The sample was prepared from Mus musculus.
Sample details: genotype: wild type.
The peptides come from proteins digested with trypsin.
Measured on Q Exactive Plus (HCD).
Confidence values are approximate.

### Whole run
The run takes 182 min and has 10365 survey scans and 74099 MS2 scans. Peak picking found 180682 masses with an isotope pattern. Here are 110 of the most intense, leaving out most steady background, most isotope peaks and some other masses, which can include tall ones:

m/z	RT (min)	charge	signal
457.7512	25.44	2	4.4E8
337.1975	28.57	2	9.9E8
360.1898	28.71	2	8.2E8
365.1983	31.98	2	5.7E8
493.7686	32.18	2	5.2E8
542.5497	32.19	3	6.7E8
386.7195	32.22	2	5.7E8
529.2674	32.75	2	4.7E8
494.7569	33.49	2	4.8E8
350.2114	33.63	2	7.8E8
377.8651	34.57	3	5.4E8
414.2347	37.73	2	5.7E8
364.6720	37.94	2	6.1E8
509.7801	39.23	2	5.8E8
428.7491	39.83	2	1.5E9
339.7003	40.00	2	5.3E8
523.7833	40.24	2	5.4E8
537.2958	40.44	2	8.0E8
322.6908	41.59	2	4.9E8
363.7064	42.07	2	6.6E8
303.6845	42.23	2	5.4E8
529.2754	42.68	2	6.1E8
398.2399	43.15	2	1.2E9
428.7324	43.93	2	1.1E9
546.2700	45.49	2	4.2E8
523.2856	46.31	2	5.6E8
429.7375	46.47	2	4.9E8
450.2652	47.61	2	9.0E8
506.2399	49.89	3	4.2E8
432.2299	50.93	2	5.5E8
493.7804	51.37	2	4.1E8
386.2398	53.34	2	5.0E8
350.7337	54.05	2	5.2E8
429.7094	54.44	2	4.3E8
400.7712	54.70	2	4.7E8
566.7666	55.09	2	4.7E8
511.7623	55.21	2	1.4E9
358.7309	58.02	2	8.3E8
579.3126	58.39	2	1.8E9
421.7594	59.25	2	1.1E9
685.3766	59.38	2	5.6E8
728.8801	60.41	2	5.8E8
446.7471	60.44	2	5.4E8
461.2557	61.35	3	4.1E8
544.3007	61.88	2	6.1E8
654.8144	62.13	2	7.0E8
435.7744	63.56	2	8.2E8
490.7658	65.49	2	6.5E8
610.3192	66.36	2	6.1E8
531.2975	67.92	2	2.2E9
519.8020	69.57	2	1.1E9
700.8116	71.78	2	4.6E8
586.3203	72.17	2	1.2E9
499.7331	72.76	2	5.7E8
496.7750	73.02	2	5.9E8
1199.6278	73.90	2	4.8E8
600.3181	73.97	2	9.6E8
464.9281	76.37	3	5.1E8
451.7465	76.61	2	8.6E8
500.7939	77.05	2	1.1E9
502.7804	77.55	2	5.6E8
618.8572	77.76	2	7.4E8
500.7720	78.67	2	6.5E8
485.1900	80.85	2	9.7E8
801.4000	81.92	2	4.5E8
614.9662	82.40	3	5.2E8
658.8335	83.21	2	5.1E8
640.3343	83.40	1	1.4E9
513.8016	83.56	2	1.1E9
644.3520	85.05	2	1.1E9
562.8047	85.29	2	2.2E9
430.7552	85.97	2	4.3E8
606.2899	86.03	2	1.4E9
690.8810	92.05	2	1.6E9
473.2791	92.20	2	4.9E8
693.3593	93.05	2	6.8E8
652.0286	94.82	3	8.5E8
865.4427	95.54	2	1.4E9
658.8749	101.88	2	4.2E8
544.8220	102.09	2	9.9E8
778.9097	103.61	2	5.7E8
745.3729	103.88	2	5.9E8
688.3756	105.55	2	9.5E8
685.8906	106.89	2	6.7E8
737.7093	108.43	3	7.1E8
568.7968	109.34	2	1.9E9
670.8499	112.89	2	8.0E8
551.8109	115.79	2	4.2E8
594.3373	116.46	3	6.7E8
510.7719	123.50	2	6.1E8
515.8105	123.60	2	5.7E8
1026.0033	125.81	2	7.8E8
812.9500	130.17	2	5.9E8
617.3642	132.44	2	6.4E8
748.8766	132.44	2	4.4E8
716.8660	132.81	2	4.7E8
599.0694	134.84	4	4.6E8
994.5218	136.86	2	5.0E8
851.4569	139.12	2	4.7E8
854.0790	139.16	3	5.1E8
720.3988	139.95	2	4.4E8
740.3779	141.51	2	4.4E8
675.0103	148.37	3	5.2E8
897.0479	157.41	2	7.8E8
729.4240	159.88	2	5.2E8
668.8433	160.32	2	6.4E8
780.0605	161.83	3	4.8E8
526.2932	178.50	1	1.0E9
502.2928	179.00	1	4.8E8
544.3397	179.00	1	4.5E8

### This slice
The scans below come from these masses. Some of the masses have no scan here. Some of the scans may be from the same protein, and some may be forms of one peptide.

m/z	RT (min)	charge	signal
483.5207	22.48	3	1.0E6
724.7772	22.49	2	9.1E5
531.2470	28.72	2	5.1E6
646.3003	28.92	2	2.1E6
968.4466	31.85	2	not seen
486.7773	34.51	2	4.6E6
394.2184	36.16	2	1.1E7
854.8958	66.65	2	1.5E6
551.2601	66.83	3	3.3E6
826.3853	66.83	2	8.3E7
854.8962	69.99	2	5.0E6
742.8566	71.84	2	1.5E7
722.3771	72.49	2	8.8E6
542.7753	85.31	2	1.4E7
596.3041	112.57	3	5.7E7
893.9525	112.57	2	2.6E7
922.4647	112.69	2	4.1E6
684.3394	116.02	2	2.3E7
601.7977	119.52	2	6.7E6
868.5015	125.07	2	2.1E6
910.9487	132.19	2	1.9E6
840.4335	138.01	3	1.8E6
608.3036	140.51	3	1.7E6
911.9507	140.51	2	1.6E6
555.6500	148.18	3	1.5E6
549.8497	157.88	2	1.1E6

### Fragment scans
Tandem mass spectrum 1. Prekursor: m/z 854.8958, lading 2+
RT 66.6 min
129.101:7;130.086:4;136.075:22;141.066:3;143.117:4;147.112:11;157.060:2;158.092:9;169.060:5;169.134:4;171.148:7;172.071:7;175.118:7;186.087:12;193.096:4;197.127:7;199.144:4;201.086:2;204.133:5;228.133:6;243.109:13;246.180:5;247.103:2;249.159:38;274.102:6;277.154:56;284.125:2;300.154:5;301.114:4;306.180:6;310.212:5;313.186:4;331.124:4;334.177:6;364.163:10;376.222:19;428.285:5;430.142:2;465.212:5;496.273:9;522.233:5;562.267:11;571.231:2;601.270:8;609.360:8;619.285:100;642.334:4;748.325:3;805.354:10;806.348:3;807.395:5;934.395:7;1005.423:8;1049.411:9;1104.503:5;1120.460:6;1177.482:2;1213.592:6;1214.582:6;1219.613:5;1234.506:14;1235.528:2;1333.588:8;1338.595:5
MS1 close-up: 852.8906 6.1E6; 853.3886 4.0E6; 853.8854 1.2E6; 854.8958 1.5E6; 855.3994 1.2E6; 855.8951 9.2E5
Interpreted peaks: no ion series assigned
Candidate: no peptide assigned

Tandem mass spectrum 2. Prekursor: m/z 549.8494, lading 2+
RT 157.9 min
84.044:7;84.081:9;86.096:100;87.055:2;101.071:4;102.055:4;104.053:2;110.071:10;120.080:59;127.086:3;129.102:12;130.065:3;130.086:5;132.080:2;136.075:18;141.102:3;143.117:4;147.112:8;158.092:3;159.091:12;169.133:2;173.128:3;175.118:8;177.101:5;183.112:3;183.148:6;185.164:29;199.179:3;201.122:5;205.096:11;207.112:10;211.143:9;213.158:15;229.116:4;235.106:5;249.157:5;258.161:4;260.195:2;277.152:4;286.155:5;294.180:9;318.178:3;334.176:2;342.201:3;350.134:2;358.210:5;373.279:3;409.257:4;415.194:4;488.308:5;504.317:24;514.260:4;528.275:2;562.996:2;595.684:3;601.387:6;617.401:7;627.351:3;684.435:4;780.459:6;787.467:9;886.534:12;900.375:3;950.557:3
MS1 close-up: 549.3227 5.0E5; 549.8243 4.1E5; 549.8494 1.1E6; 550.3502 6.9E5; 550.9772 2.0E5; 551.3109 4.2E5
Interpreted peaks:
| m/z | ion |
|---|---|
| 147.112 | y1 +K |
| 260.195 | y2 +L |
| 373.279 | y3 +L |
| 488.308 | y4 +D |
| 601.387 | y5 +L |
| 787.467 | y6 +W |
| 886.534 | y7 +V |
| 213.158 | b2 +IV |
| 129.102 | y1-H2O |
| 130.086 | y1-NH3 |
| 185.164 | a2 |
| 342.201 | int(LDL) |
| 415.194 | int(WLD) |
| 514.260 | int(VWLD) |
| 528.275 | int(WLDL) |
| 84.081 | immonium K-NH3 |
| 86.096 | immonium L/I |
| 159.091 | immonium W |
Candidate: IVVWLDLLK
Estimated confidence: 99%

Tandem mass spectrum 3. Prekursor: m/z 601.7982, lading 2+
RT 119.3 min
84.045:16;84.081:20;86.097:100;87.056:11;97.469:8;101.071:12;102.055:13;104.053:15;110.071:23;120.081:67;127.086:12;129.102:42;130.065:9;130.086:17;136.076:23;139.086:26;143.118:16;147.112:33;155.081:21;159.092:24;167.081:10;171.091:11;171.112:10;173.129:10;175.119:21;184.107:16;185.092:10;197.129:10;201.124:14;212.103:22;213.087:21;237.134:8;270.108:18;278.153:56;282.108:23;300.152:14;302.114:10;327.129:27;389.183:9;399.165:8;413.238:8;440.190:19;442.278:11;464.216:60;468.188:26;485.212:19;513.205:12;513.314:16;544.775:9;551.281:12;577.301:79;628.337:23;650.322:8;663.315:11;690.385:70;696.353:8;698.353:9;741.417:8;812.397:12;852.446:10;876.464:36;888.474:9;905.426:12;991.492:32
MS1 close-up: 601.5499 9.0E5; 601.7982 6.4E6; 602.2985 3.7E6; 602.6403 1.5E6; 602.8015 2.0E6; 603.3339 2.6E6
Interpreted peaks:
| m/z | ion |
|---|---|
| 147.112 | y1 +K |
| 278.153 | y2 +M |
| 464.216 | y4 +GE |
| 577.301 | y5 +L |
| 690.385 | y6 +I |
| 876.464 | y7 +W |
| 991.492 | y8 +D |
| 544.775 | y9++ +P |
| 212.103 | b2 +[+57.0215]-GP |
| 327.129 | b3 +D |
| 513.205 | b4 +W |
| 129.102 | y1-H2O |
| 130.086 | y1-NH3 |
| 389.183 | y3-H2O |
| 87.056 | a1 |
| 184.107 | a2 |
| 485.212 | a4 |
| 143.118 | int(LG-CO) |
| 171.112 | int(LG) |
| 185.092 | int(PD-CO) |
| 213.087 | int(PD) |
| 300.152 | int(LGE) |
| 302.114 | int(DW) |
| 399.165 | int(PDW) |
| 413.238 | int(ILGE) |
| 84.045 | immonium E-H2O |
| 84.081 | immonium K-NH3 |
| 86.097 | immonium L/I |
| 102.055 | immonium E |
| 104.053 | immonium M |
| 159.092 | immonium W |
Candidate: [+57.0215]-GPDWILGEMK
Estimated confidence: 85%

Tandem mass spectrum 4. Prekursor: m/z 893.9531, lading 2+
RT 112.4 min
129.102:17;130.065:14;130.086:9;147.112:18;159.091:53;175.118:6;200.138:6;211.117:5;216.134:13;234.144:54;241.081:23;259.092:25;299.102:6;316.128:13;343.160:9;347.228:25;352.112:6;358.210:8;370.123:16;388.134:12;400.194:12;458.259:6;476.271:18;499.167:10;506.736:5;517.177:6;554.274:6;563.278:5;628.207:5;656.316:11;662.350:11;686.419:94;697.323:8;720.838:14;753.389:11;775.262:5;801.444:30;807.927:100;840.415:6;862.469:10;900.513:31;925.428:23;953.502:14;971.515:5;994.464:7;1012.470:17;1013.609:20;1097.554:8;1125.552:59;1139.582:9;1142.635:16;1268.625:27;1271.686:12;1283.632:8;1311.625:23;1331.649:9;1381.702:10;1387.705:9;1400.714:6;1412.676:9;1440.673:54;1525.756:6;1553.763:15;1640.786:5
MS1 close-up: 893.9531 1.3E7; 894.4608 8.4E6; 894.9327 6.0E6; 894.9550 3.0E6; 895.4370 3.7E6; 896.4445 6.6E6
Interpreted peaks:
| m/z | ion |
|---|---|
| 147.112 | y1 +K |
| 234.144 | y2 +S |
| 347.228 | y3 +I |
| 476.271 | y4 +E |
| 662.350 | y5 +W |
| 862.469 | y7 +SL |
| 1387.705 | y12 |
| 807.927 | y14++ +AR |
| 400.194 | b4 |
| 697.323 | b7 +PAE |
| 925.428 | b9 +ID |
| 1012.470 | b10 +S |
| 506.736 | b10++ |
| 1125.552 | b11 +L |
| 563.278 | b11++ |
| 1311.625 | b12 +W |
| 656.316 | b12++ |
| 1440.673 | b13 +E |
| 720.838 | b13++ |
| 1553.763 | b14 +I |
| 1640.786 | b15 +S |
| 129.102 | y1-H2O |
| 130.086 | y1-NH3 |
| 216.134 | y2-H2O |
| 458.259 | y4-H2O |
| 994.464 | b10-H2O |
| 554.274 | b11-H2O++ |
| 1097.554 | a11 |
| 1283.632 | a12 |
| 1412.676 | a13 |
| 1525.756 | a14 |
| 316.128 | int(WE) |
| 159.091 | immonium W |
Candidate: GDARPAEIDSLWEISK
Estimated confidence: 99%
Probable second peptide in the scan: EEEEEELVDPLTTVR, 2+, precursor 894.43. Ions: y1 175.118, b2 259.092, b3 388.134, b4 517.177, y6 686.419, b6 775.262, y7 801.444, y8 900.513, y10 1142.635, y11 1271.686, y12 1400.714

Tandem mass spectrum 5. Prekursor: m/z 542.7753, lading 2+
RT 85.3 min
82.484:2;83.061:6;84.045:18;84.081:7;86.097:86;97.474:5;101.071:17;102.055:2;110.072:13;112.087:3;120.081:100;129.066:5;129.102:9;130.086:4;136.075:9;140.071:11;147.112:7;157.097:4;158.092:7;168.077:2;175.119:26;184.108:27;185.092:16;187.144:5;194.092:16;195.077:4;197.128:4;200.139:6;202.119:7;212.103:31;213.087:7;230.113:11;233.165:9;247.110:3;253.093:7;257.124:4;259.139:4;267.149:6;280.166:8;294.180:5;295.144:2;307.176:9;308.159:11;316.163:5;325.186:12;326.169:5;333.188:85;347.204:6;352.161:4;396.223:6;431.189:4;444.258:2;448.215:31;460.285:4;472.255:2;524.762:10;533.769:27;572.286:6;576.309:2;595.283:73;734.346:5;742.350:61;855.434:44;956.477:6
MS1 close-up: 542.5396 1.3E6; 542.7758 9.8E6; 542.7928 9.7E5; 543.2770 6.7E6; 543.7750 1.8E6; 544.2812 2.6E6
Interpreted peaks:
| m/z | ion |
|---|---|
| 175.119 | y1 +R |
| 333.188 | y3 +GT |
| 448.215 | y4 +N[+0.9840] |
| 595.283 | y5 +F |
| 742.350 | y6 +F |
| 855.434 | y7 +L |
| 956.477 | y8 +T |
| 230.113 | b2 +QT |
| 158.092 | y1-NH3 |
| 259.139 | y2-NH3 |
| 316.163 | y3-NH3 |
| 431.189 | y4-NH3 |
| 212.103 | b2-H2O |
| 213.087 | b2-NH3 |
| 325.186 | b3-H2O |
| 326.169 | b3-NH3 |
| 472.255 | b4-H2O |
| 734.346 | b6-H2O |
| 101.071 | a1 |
| 202.119 | a2 |
| 533.769 | p-H2O++ |
| 267.149 | int(FF-CO) |
| 295.144 | int(FF) |
| 84.045 | immonium Q-NH3 |
| 86.097 | immonium L/I |
| 112.087 | immonium R-NH3 |
| 120.081 | immonium F |
Candidate: QTLFFN[+0.9840]GTR
Estimated confidence: 99%

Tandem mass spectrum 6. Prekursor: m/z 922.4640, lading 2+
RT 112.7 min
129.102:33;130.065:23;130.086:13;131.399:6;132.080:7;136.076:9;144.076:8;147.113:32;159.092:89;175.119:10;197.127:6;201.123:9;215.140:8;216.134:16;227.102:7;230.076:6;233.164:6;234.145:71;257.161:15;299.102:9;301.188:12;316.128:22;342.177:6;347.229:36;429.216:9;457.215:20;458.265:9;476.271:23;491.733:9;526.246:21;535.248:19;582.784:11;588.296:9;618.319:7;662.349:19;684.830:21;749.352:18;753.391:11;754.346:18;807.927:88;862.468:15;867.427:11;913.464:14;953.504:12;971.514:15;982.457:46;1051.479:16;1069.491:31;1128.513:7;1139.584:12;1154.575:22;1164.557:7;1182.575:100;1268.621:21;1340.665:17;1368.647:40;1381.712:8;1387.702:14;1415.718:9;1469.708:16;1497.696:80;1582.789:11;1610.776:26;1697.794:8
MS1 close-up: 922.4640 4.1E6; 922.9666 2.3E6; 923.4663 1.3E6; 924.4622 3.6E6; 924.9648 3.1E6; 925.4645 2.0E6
Interpreted peaks:
| m/z | ion |
|---|---|
| 147.113 | y1 +K |
| 234.145 | y2 +S |
| 347.229 | y3 +I |
| 476.271 | y4 +E |
| 662.349 | y5 +W |
| 862.468 | y7 +SL |
| 1387.702 | y12 |
| 807.927 | y14++ +AR |
| 230.076 | b2 +GD[+57.0215] |
| 457.215 | b4 +AR |
| 754.346 | b7 +PAE |
| 867.427 | b8 +I |
| 982.457 | b9 +D |
| 491.733 | b9++ |
| 1069.491 | b10 +S |
| 535.248 | b10++ |
| 1182.575 | b11 +L |
| 1368.647 | b12 +W |
| 684.830 | b12++ |
| 1497.696 | b13 +E |
| 749.352 | b13++ |
| 1610.776 | b14 +I |
| 129.102 | y1-H2O |
| 130.086 | y1-NH3 |
| 216.134 | y2-H2O |
| 458.265 | y4-H2O |
| 1051.479 | b10-H2O |
| 526.246 | b10-H2O++ |
| 1164.557 | b11-H2O |
| 582.784 | b11-H2O++ |
| 1154.575 | a11 |
| 1340.665 | a12 |
| 1469.708 | a13 |
| 1582.789 | a14 |
| 913.464 | p-H2O++ |
| 201.123 | int(SL) |
| 316.128 | int(WE) |
| 429.216 | int(LWE) |
| 159.092 | immonium W |
Candidate: GD[+57.0215]ARPAEIDSLWEISK
Estimated confidence: 35%
Close rivals: [+57.0215]-GDARPAEIDSLWEISK (25%)

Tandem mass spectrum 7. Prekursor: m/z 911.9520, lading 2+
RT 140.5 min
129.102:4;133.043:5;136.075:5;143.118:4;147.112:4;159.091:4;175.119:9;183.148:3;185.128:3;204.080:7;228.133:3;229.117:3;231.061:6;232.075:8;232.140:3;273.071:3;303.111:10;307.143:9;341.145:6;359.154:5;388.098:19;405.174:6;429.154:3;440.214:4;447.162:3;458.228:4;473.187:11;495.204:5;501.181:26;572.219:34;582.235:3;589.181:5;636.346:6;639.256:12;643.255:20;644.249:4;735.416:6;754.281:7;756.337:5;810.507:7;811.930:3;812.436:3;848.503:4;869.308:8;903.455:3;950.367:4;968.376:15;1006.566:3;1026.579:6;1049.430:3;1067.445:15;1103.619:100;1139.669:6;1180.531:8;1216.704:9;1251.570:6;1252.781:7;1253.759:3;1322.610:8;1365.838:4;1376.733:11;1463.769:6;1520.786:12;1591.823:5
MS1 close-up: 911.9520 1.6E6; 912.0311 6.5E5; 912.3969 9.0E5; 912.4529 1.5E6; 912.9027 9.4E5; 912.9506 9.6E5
Interpreted peaks:
| m/z | ion |
|---|---|
| 175.119 | y1 +R |
| 232.140 | y2 +G |
| 636.346 | y6 |
| 735.416 | y7 +V |
| 848.503 | y8 +I |
| 1006.566 | y10 +SA |
| 1103.619 | y11 +P |
| 1216.704 | y12 +I |
| 1376.733 | y13 +C[+57.0215] |
| 1463.769 | y14 +S |
| 1520.786 | y15 +G |
| 1591.823 | y16 +A |
| 232.075 | b2 +C[+57.0215]A |
| 303.111 | b3 +A |
| 447.162 | b5 +GS |
| 429.154 | b5-H2O |
| 589.181 | b6-H2O |
| 133.043 | a1 |
| 204.080 | a2 |
| 228.133 | int(AVG) |
Candidate: C[+57.0215]AAGSC[+57.0215]IPSAIVSFAVGR
Estimated confidence: 99%

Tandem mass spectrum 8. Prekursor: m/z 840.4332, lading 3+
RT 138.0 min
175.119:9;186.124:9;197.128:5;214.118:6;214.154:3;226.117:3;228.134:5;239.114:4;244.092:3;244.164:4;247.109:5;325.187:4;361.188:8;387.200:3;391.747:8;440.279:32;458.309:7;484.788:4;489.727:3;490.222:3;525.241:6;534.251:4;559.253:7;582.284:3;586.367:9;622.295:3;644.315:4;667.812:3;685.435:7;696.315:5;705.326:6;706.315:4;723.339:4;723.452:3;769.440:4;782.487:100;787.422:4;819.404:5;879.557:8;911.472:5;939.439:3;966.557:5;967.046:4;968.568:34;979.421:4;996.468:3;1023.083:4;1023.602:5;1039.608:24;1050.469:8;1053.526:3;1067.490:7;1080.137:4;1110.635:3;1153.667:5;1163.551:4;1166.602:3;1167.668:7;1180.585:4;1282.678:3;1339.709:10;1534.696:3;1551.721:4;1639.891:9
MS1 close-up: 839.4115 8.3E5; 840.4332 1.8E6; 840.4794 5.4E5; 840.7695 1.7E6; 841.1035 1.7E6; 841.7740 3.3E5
Interpreted peaks:
| m/z | ion |
|---|---|
| 175.119 | y1 +R |
| 458.309 | y4 +GLI |
| 586.367 | y5 +Q |
| 685.435 | y6 +V |
| 782.487 | y7 +P |
| 391.747 | y7++ |
| 968.568 | y8 +W |
| 484.788 | y8++ |
| 1039.608 | y9 +A |
| 1110.635 | y10 +A |
| 1167.668 | y11 +G |
| 1282.678 | y12 +D |
| 1339.709 | y13 +G |
| 622.295 | b5 |
| 723.339 | b6 +T |
| 1067.490 | b9 +IC[+57.0215]A |
| 534.251 | b9++ |
| 1180.585 | b10 +L |
| 705.326 | b13++ +GDG |
| 1551.721 | b15 +AA |
| 706.315 | b6-NH3 |
| 819.404 | b7-NH3 |
| 979.421 | b8-NH3 |
| 489.727 | b8-H2O++ |
| 490.222 | b8-NH3++ |
| 1050.469 | b9-NH3 |
| 525.241 | b9-H2O++ |
| 1163.551 | b10-NH3 |
| 582.284 | b10-NH3++ |
| 667.812 | b12-H2O++ |
| 696.315 | b13-H2O++ |
| 1534.696 | b15-NH3 |
| 214.154 | a2 |
| 197.128 | int(PV) |
| 228.134 | int(VQ) |
| 244.092 | int(DGA) |
| 325.187 | int(PVQ) |
Candidate: QIEGH[+57.0215]TIC[+57.0215]ALGDGAAWPVQGLIR
Estimated confidence: 55%
Close rivals: [+57.0215]-QIEGHTIC[+57.0215]ALGDGAAWPVQGLIR (15%); QIE[+57.0215]GHTIC[+57.0215]ALGDGAAWPVQGLIR (5%)

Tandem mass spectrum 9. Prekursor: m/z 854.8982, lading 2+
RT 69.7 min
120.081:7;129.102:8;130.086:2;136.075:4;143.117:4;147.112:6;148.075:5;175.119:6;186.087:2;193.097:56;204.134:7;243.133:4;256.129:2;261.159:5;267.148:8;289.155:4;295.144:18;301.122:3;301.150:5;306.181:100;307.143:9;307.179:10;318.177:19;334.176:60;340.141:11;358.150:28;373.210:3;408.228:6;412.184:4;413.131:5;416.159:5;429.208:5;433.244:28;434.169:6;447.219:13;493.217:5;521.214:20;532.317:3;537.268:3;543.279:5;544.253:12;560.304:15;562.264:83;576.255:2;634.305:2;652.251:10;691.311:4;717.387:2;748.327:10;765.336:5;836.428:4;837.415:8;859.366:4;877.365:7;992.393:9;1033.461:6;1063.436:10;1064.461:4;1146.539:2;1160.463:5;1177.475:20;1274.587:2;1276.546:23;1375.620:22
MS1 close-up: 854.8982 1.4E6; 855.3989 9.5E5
Interpreted peaks:
| m/z | ion |
|---|---|
| 147.112 | y1 +K |
| 307.143 | y2 +C[+57.0215] |
| 562.264 | y5 +PGT |
| 691.311 | y6 +E |
| 748.327 | y7 +G |
| 877.365 | y8 +E |
| 992.393 | y9 +D |
| 1063.436 | y10 +A |
| 1177.475 | y11 +N |
| 1276.546 | y12 +V |
| 1375.620 | y13 +V |
| 334.176 | b2 +[+57.0215]-YL |
| 433.244 | b3 +V |
| 532.317 | b4 +V |
| 717.387 | b6 +NA |
| 129.102 | y1-H2O |
| 130.086 | y1-NH3 |
| 544.253 | y5-H2O |
| 859.366 | y8-H2O |
| 1160.463 | y11-NH3 |
| 193.097 | a1 |
| 306.181 | a2 |
| 186.087 | int(NA) |
| 256.129 | int(PGT) |
| 416.159 | int(PGTC[+57.0215]) |
| 136.075 | immonium Y |
Candidate: [+57.0215]-YLVVNADEGEPGTC[+57.0215]K
Estimated confidence: 70%

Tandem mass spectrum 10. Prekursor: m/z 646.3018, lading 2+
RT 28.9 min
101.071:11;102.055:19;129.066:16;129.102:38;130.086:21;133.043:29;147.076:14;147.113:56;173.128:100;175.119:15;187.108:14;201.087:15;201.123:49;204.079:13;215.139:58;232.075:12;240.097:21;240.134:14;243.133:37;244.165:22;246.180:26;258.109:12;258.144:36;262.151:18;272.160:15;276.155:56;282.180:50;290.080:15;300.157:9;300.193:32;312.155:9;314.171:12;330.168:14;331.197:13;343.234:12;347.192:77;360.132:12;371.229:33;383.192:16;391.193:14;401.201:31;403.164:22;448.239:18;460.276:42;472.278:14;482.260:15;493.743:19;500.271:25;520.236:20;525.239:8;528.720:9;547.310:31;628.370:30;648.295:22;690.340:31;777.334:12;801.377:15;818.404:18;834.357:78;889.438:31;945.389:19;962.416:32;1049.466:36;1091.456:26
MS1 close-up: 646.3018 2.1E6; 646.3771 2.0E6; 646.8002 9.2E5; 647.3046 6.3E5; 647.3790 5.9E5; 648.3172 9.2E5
Interpreted peaks:
| m/z | ion |
|---|---|
| 147.113 | y1 +K |
| 246.180 | y2 +V |
| 448.239 | y4 +SD |
| 690.340 | y6 +NQ |
| 818.404 | y7 +Q |
| 889.438 | y8 +A |
| 1049.466 | y9 +C[+57.0215] |
| 525.239 | y9++ |
| 243.133 | b2 +LE |
| 403.164 | b3 +C[+57.0215] |
| 129.102 | y1-H2O |
| 130.086 | y1-NH3 |
| 801.377 | y7-NH3 |
| 215.139 | a2 |
| 360.132 | int(C[+57.0215]AQ) |
| 101.071 | immonium Q |
| 102.055 | immonium E |
| 133.043 | immonium C(cam) |
Candidate: LEC[+57.0215]AQNQSDVK
Estimated confidence: 99%

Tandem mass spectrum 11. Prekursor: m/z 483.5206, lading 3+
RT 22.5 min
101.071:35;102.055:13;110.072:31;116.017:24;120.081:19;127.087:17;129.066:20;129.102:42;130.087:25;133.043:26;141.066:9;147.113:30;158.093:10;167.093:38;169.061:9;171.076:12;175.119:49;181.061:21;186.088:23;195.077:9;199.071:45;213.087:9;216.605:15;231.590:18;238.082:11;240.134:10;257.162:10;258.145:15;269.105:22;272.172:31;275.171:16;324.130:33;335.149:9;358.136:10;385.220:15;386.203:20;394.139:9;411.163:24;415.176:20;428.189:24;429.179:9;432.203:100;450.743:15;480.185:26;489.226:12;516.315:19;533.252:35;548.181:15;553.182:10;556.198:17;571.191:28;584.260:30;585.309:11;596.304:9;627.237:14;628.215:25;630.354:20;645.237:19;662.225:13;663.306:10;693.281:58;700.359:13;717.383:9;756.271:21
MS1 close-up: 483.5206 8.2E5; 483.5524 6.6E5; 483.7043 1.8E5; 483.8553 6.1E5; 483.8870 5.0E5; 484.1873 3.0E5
Interpreted peaks:
| m/z | ion |
|---|---|
| 175.119 | y1 +R |
| 335.149 | y2 +C[+57.0215] |
| 432.203 | y3 +P |
| 216.605 | y3++ |
| 533.252 | y4 +T |
| 693.281 | y5 +C[+57.0215] |
| 324.130 | b2 +[+57.0215]-HE |
| 411.163 | b3 +S |
| 571.191 | b4 +C[+57.0215] |
| 628.215 | b5 +G |
| 756.271 | b6 +Q |
| 158.093 | y1-NH3 |
| 415.176 | y3-NH3 |
| 553.182 | b4-H2O |
| 167.093 | a1 |
| 101.071 | immonium Q |
| 102.055 | immonium E |
| 110.072 | immonium H |
| 133.043 | immonium C(cam) |
Candidate: [+57.0215]-HESC[+57.0215]GQC[+57.0215]TPC[+57.0215]R
Estimated confidence: 50%
Close rivals: H[+57.0215]ESC[+57.0215]GQC[+57.0215]TPC[+57.0215]R (20%)

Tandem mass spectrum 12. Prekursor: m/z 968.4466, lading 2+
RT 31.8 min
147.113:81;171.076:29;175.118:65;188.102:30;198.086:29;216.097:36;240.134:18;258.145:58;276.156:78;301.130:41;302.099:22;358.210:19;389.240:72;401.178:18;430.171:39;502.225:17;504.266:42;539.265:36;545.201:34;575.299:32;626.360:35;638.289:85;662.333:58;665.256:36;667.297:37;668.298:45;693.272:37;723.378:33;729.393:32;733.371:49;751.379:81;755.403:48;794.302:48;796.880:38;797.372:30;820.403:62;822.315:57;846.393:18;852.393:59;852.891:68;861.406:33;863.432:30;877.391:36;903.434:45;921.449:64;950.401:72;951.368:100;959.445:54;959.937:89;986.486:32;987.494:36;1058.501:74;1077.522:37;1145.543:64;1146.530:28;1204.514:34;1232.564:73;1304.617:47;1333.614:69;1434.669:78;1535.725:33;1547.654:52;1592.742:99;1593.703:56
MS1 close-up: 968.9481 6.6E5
Interpreted peaks:
| m/z | ion |
|---|---|
| 147.113 | y1 +K |
| 276.156 | y2 +E |
| 389.240 | y3 +I |
| 504.266 | y4 +D |
| 575.299 | y5 +A |
| 662.333 | y6 +S |
| 733.371 | y7 +A |
| 820.403 | y8 +S |
| 921.449 | y9 +T |
| 1058.501 | y10 +H |
| 1145.543 | y11 +S |
| 1232.564 | y12 +S |
| 1333.614 | y13 +T |
| 1434.669 | y14 +T |
| 1535.725 | y15 +T |
| 1592.742 | y16 +G |
| 796.880 | y16++ |
| 216.097 | b2 +NT |
| 401.178 | b4 +QG |
| 502.225 | b5 +T |
| 1547.654 | b16 |
| 258.145 | y2-H2O |
| 903.434 | y9-H2O |
| 852.393 | y17-NH3++ |
| 198.086 | b2-H2O |
| 188.102 | a2 |
| 959.445 | p-H2O++ |
| 959.937 | p-NH3++ |
| 852.891 | y17-NH3++ isotope |
Candidate: NTQGTTTSSHTSASADIEK
Estimated confidence: 99%

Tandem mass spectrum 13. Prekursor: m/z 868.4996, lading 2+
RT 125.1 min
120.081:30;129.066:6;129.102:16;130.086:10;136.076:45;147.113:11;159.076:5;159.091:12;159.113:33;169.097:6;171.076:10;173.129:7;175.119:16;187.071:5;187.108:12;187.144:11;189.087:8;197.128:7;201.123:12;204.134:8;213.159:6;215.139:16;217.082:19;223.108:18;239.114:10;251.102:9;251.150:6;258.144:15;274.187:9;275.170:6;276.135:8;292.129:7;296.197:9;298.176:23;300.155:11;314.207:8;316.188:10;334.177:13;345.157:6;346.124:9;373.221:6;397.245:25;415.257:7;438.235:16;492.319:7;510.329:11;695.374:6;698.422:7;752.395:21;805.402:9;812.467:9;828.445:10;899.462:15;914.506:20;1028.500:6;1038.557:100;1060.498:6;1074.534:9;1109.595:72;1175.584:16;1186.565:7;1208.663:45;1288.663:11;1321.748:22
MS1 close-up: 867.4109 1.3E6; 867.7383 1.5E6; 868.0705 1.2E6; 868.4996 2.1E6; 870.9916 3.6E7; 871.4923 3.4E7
Interpreted peaks:
| m/z | ion |
|---|---|
| 175.119 | y1 +R |
| 274.187 | y2 +V |
| 698.422 | y6 |
| 812.467 | y7 +N |
| 1038.557 | y9 +PE |
| 1109.595 | y10 +A |
| 1208.663 | y11 +V |
| 1321.748 | y12 +L |
| 215.139 | b2 +TL |
| 316.188 | b3 +T |
| 415.257 | b4 +V |
| 197.128 | b2-H2O |
| 298.176 | b3-H2O |
| 397.245 | b4-H2O |
| 510.329 | b5-H2O |
| 187.144 | a2 |
| 169.097 | int(AP) |
| 173.129 | int(TV-CO) |
| 201.123 | int(TV) |
| 213.159 | int(VL) |
| 296.197 | int(PVV) |
| 314.207 | int(LTV) |
Candidate: TLTVLVAPENPVVEVR
Estimated confidence: 99%

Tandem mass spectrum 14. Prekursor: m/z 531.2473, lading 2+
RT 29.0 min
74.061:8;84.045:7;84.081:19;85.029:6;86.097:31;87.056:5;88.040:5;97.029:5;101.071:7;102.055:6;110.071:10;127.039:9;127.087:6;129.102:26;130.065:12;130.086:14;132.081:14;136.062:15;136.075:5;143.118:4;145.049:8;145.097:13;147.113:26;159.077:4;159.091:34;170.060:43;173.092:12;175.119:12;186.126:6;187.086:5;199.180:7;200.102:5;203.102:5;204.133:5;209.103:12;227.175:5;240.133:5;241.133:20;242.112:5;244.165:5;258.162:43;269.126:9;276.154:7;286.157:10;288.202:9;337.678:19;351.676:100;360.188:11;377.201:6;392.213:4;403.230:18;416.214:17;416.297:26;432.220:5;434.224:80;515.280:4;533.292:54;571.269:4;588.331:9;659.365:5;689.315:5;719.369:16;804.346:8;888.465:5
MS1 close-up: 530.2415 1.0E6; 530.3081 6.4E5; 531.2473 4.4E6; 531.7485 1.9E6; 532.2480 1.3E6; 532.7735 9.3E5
Interpreted peaks:
| m/z | ion |
|---|---|
| 175.119 | y1 +R |
| 432.220 | y4 +GEA |
| 689.315 | y6 +EQ |
| 804.346 | y7 +D |
| 240.133 | b3-H2O |
| 84.045 | immonium E-H2O |
| 86.097 | immonium L/I |
| 88.040 | immonium D |
| 101.071 | immonium Q |
| 102.055 | immonium E |
Candidate: SGLDEQGEAR
Estimated confidence: 65%
Close rivals: GSLDEAGAEGR (5%)

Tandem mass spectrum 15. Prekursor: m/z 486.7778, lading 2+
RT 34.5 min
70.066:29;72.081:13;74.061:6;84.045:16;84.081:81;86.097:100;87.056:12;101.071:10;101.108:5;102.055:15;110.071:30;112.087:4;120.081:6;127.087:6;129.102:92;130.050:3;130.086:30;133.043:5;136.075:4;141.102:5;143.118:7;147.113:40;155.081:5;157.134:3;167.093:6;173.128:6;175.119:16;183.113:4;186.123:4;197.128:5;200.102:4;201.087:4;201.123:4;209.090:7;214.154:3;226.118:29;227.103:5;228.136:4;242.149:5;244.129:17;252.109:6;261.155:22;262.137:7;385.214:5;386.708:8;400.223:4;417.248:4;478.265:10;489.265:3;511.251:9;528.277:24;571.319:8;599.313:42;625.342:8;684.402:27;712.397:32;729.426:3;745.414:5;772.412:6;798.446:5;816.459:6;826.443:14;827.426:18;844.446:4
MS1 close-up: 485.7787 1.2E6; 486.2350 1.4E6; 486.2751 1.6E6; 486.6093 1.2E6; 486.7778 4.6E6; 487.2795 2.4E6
Interpreted peaks:
| m/z | ion |
|---|---|
| 147.113 | y1 +K |
| 261.155 | y2 +N |
| 528.277 | b4 |
| 599.313 | b5 +A |
| 712.397 | b6 +L |
| 826.443 | b7 +N |
| 129.102 | y1-H2O |
| 130.086 | y1-NH3 |
| 244.129 | y2-NH3 |
| 511.251 | b4-NH3 |
| 571.319 | a5 |
| 684.402 | a6 |
| 798.446 | a7 |
| 478.265 | p-NH3++ |
| 84.045 | immonium E-H2O |
| 84.081 | immonium K-NH3 |
| 86.097 | immonium L/I |
| 87.056 | immonium N |
| 101.108 | immonium K |
| 102.055 | immonium E |
| 112.087 | immonium R-NH3 |
Candidate: RELEALNK
Estimated confidence: 98%

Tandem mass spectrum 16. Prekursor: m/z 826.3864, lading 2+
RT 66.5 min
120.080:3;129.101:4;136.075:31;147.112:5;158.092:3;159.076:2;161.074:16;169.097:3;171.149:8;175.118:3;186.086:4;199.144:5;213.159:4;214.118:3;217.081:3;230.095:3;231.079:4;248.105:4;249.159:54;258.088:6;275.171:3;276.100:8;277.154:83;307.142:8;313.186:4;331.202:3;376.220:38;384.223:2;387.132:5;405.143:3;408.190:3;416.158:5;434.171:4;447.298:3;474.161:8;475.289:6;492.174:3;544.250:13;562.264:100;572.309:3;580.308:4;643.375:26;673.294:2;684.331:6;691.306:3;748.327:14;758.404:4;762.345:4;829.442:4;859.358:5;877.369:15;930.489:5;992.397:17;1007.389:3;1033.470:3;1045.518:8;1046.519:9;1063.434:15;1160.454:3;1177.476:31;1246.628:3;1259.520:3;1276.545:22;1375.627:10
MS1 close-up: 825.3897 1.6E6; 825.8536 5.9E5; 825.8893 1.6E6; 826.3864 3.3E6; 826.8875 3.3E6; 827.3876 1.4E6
Interpreted peaks:
| m/z | ion |
|---|---|
| 147.112 | y1 +K |
| 307.142 | y2 +C[+57.0215] |
| 408.190 | y3 +T |
| 562.264 | y5 +PG |
| 691.306 | y6 +E |
| 748.327 | y7 +G |
| 877.369 | y8 +E |
| 992.397 | y9 +D |
| 1063.434 | y10 +A |
| 1177.476 | y11 +N |
| 1276.545 | y12 +V |
| 277.154 | b2 +YL |
| 376.220 | b3 +V |
| 475.289 | b4 +V |
| 129.101 | y1-H2O |
| 544.250 | y5-H2O |
| 673.294 | y6-H2O |
| 859.358 | y8-H2O |
| 1160.454 | y11-NH3 |
| 1259.520 | y12-NH3 |
| 572.309 | b5-NH3 |
| 249.159 | a2 |
| 447.298 | a4 |
| 158.092 | int(NA-CO) |
| 159.076 | int(GT) |
| 171.149 | int(VV-CO) |
| 186.086 | int(NA) |
| 199.144 | int(VV) |
| 213.159 | int(LV) |
| 214.118 | int(VN) |
| 313.186 | int(VVN) |
| 384.223 | int(VVNA) |
| 416.158 | int(PGTC[+57.0215]) |
| 136.075 | immonium Y |
Candidate: YLVVNADEGEPGTC[+57.0215]K
Estimated confidence: 99%

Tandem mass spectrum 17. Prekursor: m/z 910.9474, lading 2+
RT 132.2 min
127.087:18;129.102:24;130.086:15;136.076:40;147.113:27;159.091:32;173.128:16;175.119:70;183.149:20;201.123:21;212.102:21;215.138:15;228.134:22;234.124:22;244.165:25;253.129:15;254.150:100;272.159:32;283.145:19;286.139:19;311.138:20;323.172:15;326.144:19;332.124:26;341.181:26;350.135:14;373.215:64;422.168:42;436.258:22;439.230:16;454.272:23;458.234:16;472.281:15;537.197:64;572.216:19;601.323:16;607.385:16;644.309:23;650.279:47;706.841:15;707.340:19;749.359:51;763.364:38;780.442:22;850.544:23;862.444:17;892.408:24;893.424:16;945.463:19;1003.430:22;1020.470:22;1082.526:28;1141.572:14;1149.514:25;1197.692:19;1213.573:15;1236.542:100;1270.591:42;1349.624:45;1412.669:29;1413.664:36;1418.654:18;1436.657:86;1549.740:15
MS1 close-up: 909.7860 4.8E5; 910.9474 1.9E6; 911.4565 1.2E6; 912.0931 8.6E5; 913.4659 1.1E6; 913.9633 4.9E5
Interpreted peaks:
| m/z | ion |
|---|---|
| 147.113 | y1 +K |
| 422.168 | y3 +C[+57.0215]D |
| 537.197 | y4 +D |
| 650.279 | y5 +L |
| 763.364 | y6 +L |
| 892.408 | y7 +E |
| 1020.470 | y8 +Q |
| 1149.514 | y9 +E |
| 1236.542 | y10 +S |
| 1349.624 | y11 +L |
| 1436.657 | y12 +S |
| 1549.740 | y13 +L |
| 272.159 | b3 +GTL |
| 472.281 | b5 +LS |
| 129.102 | y1-H2O |
| 130.086 | y1-NH3 |
| 1418.654 | y12-H2O |
| 254.150 | b3-H2O |
| 244.165 | a3 |
| 173.128 | int(LS-CO) |
| 201.123 | int(LS) |
| 215.138 | int(TL) |
Candidate: GTLLSLSEQELLDC[+57.0215]DK
Estimated confidence: 99%

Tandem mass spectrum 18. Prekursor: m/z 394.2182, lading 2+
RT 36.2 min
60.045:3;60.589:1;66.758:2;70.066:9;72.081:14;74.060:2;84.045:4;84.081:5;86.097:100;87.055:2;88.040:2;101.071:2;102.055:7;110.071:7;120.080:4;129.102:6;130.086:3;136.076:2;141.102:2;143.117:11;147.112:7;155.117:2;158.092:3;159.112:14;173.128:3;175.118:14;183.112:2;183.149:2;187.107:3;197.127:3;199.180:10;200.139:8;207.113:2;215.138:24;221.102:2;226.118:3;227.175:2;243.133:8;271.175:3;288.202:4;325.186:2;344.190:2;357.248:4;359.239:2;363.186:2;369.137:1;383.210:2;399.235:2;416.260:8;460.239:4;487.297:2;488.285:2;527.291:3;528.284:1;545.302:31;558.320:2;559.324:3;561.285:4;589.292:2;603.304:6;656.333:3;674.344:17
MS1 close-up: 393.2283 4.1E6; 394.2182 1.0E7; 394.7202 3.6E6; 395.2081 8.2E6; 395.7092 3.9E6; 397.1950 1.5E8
Interpreted peaks: no ion series assigned
Candidate: none found

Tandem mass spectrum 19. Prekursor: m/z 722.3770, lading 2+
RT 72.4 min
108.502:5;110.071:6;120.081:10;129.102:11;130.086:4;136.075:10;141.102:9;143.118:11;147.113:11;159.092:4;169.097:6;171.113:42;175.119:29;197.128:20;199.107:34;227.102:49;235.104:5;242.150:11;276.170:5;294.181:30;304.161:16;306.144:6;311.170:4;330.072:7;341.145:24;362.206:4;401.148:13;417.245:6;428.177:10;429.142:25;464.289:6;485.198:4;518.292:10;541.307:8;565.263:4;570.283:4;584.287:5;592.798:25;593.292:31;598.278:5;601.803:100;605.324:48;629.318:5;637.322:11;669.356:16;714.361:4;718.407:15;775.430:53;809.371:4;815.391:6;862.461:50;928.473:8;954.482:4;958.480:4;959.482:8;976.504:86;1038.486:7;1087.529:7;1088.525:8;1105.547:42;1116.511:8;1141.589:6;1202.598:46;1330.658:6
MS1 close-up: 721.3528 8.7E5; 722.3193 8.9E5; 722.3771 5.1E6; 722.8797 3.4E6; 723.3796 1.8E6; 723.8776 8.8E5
Interpreted peaks:
| m/z | ion |
|---|---|
| 175.119 | y1 +R |
| 304.161 | y2 +E |
| 417.245 | y3 +L |
| 518.292 | y4 +T |
| 605.324 | y5 +S |
| 718.407 | y6 +I |
| 775.430 | y7 +G |
| 862.461 | y8 +S |
| 976.504 | y9 +N |
| 1105.547 | y10 +E |
| 1202.598 | y11 +P |
| 601.803 | y11++ |
| 637.322 | y12++ +A |
| 1330.658 | y13 +G |
| 171.113 | b2 +LG |
| 242.150 | b3 +A |
| 959.482 | y9-NH3 |
| 1087.529 | y10-H2O |
| 1088.525 | y10-NH3 |
| 592.798 | y11-H2O++ |
| 593.292 | y11-NH3++ |
| 565.263 | b6-NH3 |
| 143.118 | a2 |
| 141.102 | int(AP-CO) |
| 169.097 | int(AP) |
| 199.107 | int(PE-CO) |
| 227.102 | int(PE) |
| 341.145 | int(PEN) |
| 428.177 | int(PENS) |
| 485.198 | int(PENSG) |
Candidate: LGAPENSGISTLER
Estimated confidence: 99%

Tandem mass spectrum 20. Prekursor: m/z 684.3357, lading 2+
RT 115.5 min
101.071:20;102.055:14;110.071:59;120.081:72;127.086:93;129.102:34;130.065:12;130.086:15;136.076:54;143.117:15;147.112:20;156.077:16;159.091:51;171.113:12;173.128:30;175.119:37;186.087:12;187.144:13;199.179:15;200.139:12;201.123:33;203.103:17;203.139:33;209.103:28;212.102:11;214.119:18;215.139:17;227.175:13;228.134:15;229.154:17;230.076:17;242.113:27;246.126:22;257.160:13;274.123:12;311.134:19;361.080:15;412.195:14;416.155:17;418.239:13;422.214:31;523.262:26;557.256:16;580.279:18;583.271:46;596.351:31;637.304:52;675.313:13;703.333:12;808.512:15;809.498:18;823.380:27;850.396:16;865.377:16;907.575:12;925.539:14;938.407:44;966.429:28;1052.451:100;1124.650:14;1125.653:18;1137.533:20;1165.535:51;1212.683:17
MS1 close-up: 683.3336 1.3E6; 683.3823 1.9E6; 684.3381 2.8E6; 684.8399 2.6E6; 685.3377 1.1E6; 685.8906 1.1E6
Interpreted peaks:
| m/z | ion |
|---|---|
| 203.139 | y2 +LA |
| 209.103 | b2 +HA |
| 422.214 | b5 +GGV |
| 523.262 | b6 +T |
| 580.279 | b7 +G |
| 637.304 | b8 +G |
| 823.380 | b9 +W |
| 412.195 | b9++ |
| 938.407 | b10 +D |
| 1052.451 | b11 +N |
| 1165.535 | b12 +L |
| 583.271 | b12++ |
| 1137.533 | a12 |
| 186.087 | int(AGG) |
| 214.119 | int(GGV) |
| 416.155 | int(WDN) |
| 110.071 | immonium H |
| 159.091 | immonium W |
Candidate: HAGGVTGGWDNLLA
Estimated confidence: 99%

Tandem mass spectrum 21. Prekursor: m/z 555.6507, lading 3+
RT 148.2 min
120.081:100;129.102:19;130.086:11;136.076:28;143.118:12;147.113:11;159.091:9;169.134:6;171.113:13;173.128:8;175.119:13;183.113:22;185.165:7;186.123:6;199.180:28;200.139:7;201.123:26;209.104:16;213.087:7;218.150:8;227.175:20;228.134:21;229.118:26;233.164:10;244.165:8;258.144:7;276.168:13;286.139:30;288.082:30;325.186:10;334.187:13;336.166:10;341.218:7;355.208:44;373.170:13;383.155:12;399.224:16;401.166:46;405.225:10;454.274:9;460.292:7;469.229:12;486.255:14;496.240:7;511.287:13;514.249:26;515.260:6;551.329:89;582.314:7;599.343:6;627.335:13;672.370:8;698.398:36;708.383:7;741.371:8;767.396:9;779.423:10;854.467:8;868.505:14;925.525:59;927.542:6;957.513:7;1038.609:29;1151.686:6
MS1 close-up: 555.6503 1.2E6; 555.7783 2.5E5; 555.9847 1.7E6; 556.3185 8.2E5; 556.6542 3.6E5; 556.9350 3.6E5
Interpreted peaks:
| m/z | ion |
|---|---|
| 147.113 | y1 +K |
| 218.150 | y2 +A |
| 355.208 | y3 +H |
| 454.274 | y4 +V |
| 551.329 | y5 +P |
| 276.168 | y5++ |
| 698.398 | y6 +F |
| 868.505 | y8 +GL |
| 925.525 | y9 +G |
| 1038.609 | y10 +L |
| 1151.686 | y11 +I |
| 229.118 | b2 +LD |
| 286.139 | b3 +G |
| 401.166 | b4 +D |
| 514.249 | b5 +I |
| 627.335 | b6 +I |
| 854.467 | b9 +LGG |
| 129.102 | y1-H2O |
| 130.086 | y1-NH3 |
| 200.139 | y2-H2O |
| 383.155 | b4-H2O |
| 496.240 | b5-H2O |
| 779.423 | b8-H2O |
| 201.123 | a2 |
| 258.144 | a3 |
| 373.170 | a4 |
| 486.255 | a5 |
| 599.343 | a6 |
| 143.118 | int(LG-CO) |
| 171.113 | int(LG) |
| 199.180 | int(II-CO) |
| 209.104 | int(HA) |
| 227.175 | int(II) |
| 228.134 | int(LGG) |
| 288.082 | int(DGD) |
| 334.187 | int(PVH) |
| 341.218 | int(ILGG) |
| 399.224 | int(GDII) |
| 405.225 | int(PVHA) |
| 120.081 | immonium F |
Candidate: LDGDIILGGLFPVHAK
Estimated confidence: 99%

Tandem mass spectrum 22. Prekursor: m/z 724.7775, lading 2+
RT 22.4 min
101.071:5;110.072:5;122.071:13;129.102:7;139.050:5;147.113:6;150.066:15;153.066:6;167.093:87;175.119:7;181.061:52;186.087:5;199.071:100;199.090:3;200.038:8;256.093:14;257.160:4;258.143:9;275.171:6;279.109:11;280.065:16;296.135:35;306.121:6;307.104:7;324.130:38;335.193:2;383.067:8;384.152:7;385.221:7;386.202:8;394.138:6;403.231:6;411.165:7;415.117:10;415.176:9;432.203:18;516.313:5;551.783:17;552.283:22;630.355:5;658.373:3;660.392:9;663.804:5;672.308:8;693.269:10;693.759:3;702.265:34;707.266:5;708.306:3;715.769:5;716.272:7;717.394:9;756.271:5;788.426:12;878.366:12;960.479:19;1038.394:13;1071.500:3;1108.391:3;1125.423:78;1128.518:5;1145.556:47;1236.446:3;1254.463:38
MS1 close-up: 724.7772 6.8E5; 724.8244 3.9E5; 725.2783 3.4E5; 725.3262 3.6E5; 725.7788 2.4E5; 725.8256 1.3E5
Interpreted peaks:
| m/z | ion |
|---|---|
| 175.119 | y1 +R |
| 432.203 | y3 +PC[+57.0215] |
| 693.269 | y5 +C[+57.0215]T |
| 878.366 | y7 +GQ |
| 1038.394 | y8 +C[+57.0215] |
| 1125.423 | y9 +S |
| 1254.463 | y10 +E |
| 324.130 | b2 +H[+57.0215]E |
| 411.165 | b3 +S |
| 756.271 | b6 +C[+57.0215]GQ |
| 415.176 | y3-NH3 |
| 1108.391 | y9-NH3 |
| 1236.446 | y10-H2O |
| 306.121 | b2-H2O |
| 167.093 | a1 |
| 296.135 | a2 |
| 715.769 | p-H2O++ |
| 716.272 | p-NH3++ |
| 186.087 | int(GQ) |
| 101.071 | immonium Q |
| 110.072 | immonium H |
Candidate: H[+57.0215]ESC[+57.0215]GQC[+57.0215]TPC[+57.0215]R
Estimated confidence: 75%
Close rivals: [+57.0215]-HESC[+57.0215]GQC[+57.0215]TPC[+57.0215]R (15%)

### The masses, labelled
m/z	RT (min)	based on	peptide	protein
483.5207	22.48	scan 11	[+57.0215]-HESC[+57.0215]GQC[+57.0215]TPC[+57.0215]R (only a guess)	Ndufv1, if the peptide is right
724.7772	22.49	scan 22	H[+57.0215]ESC[+57.0215]GQC[+57.0215]TPC[+57.0215]R (site uncertain)	Ndufv1
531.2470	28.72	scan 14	SGLDEQGEAR (uncertain)	Cadm4, if the peptide is right
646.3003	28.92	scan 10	LEC[+57.0215]AQNQSDVK	Chchd2
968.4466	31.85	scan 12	NTQGTTTSSHTSASADIEK	Macf1
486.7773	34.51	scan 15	RELEALNK	Macf1
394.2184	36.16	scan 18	unlabelled	-
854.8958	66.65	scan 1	unlabelled	-
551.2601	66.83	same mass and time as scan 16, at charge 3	YLVVNADEGEPGTC[+57.0215]K	Ndufv1
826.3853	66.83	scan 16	YLVVNADEGEPGTC[+57.0215]K	Ndufv1
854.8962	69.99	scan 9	[+57.0215]-YLVVNADEGEPGTC[+57.0215]K (uncertain)	Ndufv1, if the peptide is right
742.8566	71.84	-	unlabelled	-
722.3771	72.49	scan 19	LGAPENSGISTLER	Farp1
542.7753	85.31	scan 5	QTLFFN[+0.9840]GTR	Cadm4
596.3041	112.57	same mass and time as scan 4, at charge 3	GDARPAEIDSLWEISK	Ndufv1
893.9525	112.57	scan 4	GDARPAEIDSLWEISK	Ndufv1
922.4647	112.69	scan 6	GD[+57.0215]ARPAEIDSLWEISK (only a guess)	Ndufv1, if the peptide is right
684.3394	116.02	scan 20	HAGGVTGGWDNLLA	Ndufv1
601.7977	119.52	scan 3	[+57.0215]-GPDWILGEMK	Ndufv1
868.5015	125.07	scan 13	TLTVLVAPENPVVEVR	Cadm4
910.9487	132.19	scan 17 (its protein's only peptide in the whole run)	GTLLSLSEQELLDC[+57.0215]DK	Ctsf (rests on one peptide)
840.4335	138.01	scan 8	QIEGH[+57.0215]TIC[+57.0215]ALGDGAAWPVQGLIR (uncertain)	Ndufv1, if the peptide is right
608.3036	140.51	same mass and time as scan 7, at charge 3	C[+57.0215]AAGSC[+57.0215]IPSAIVSFAVGR	Mlc1
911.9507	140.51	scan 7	C[+57.0215]AAGSC[+57.0215]IPSAIVSFAVGR	Mlc1
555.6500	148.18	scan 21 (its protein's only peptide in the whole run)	LDGDIILGGLFPVHAK	Grm8 (rests on one peptide)
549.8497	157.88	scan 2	IVVWLDLLK	Farp1

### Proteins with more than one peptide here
- Scans 2 and 19: 2 peptides of FERM, ARHGEF and pleckstrin domain-containing protein 1 (Farp1, F8VPU2). These scans cover residues 14-27 and 91-99 of its 1048 residues.
- Scans 3, 4, 16, 20 and 22: 5 peptides of NADH dehydrogenase [ubiquinone] flavoprotein 1, mitochondrial (Ndufv1, Q91YT0). These scans cover residues 72-81, 112-126, 303-316, 376-386 and 402-417 of its 464 residues. Scans 6, 8, 9 and 11 may belong here too.
- Scans 5 and 13: 2 peptides of Cell adhesion molecule 4 (Cadm4, Q8R464). These scans cover residues 62-70 and 117-132 of its 388 residues. Scan 14 may belong here too.
- Scans 12 and 15: 2 peptides of Microtubule-actin cross-linking factor 1, isoforms 1/2/3/4 (Macf1, Q9QXZ0). These scans cover residues 1444-1462 and 5164-5171 of its 7354 residues.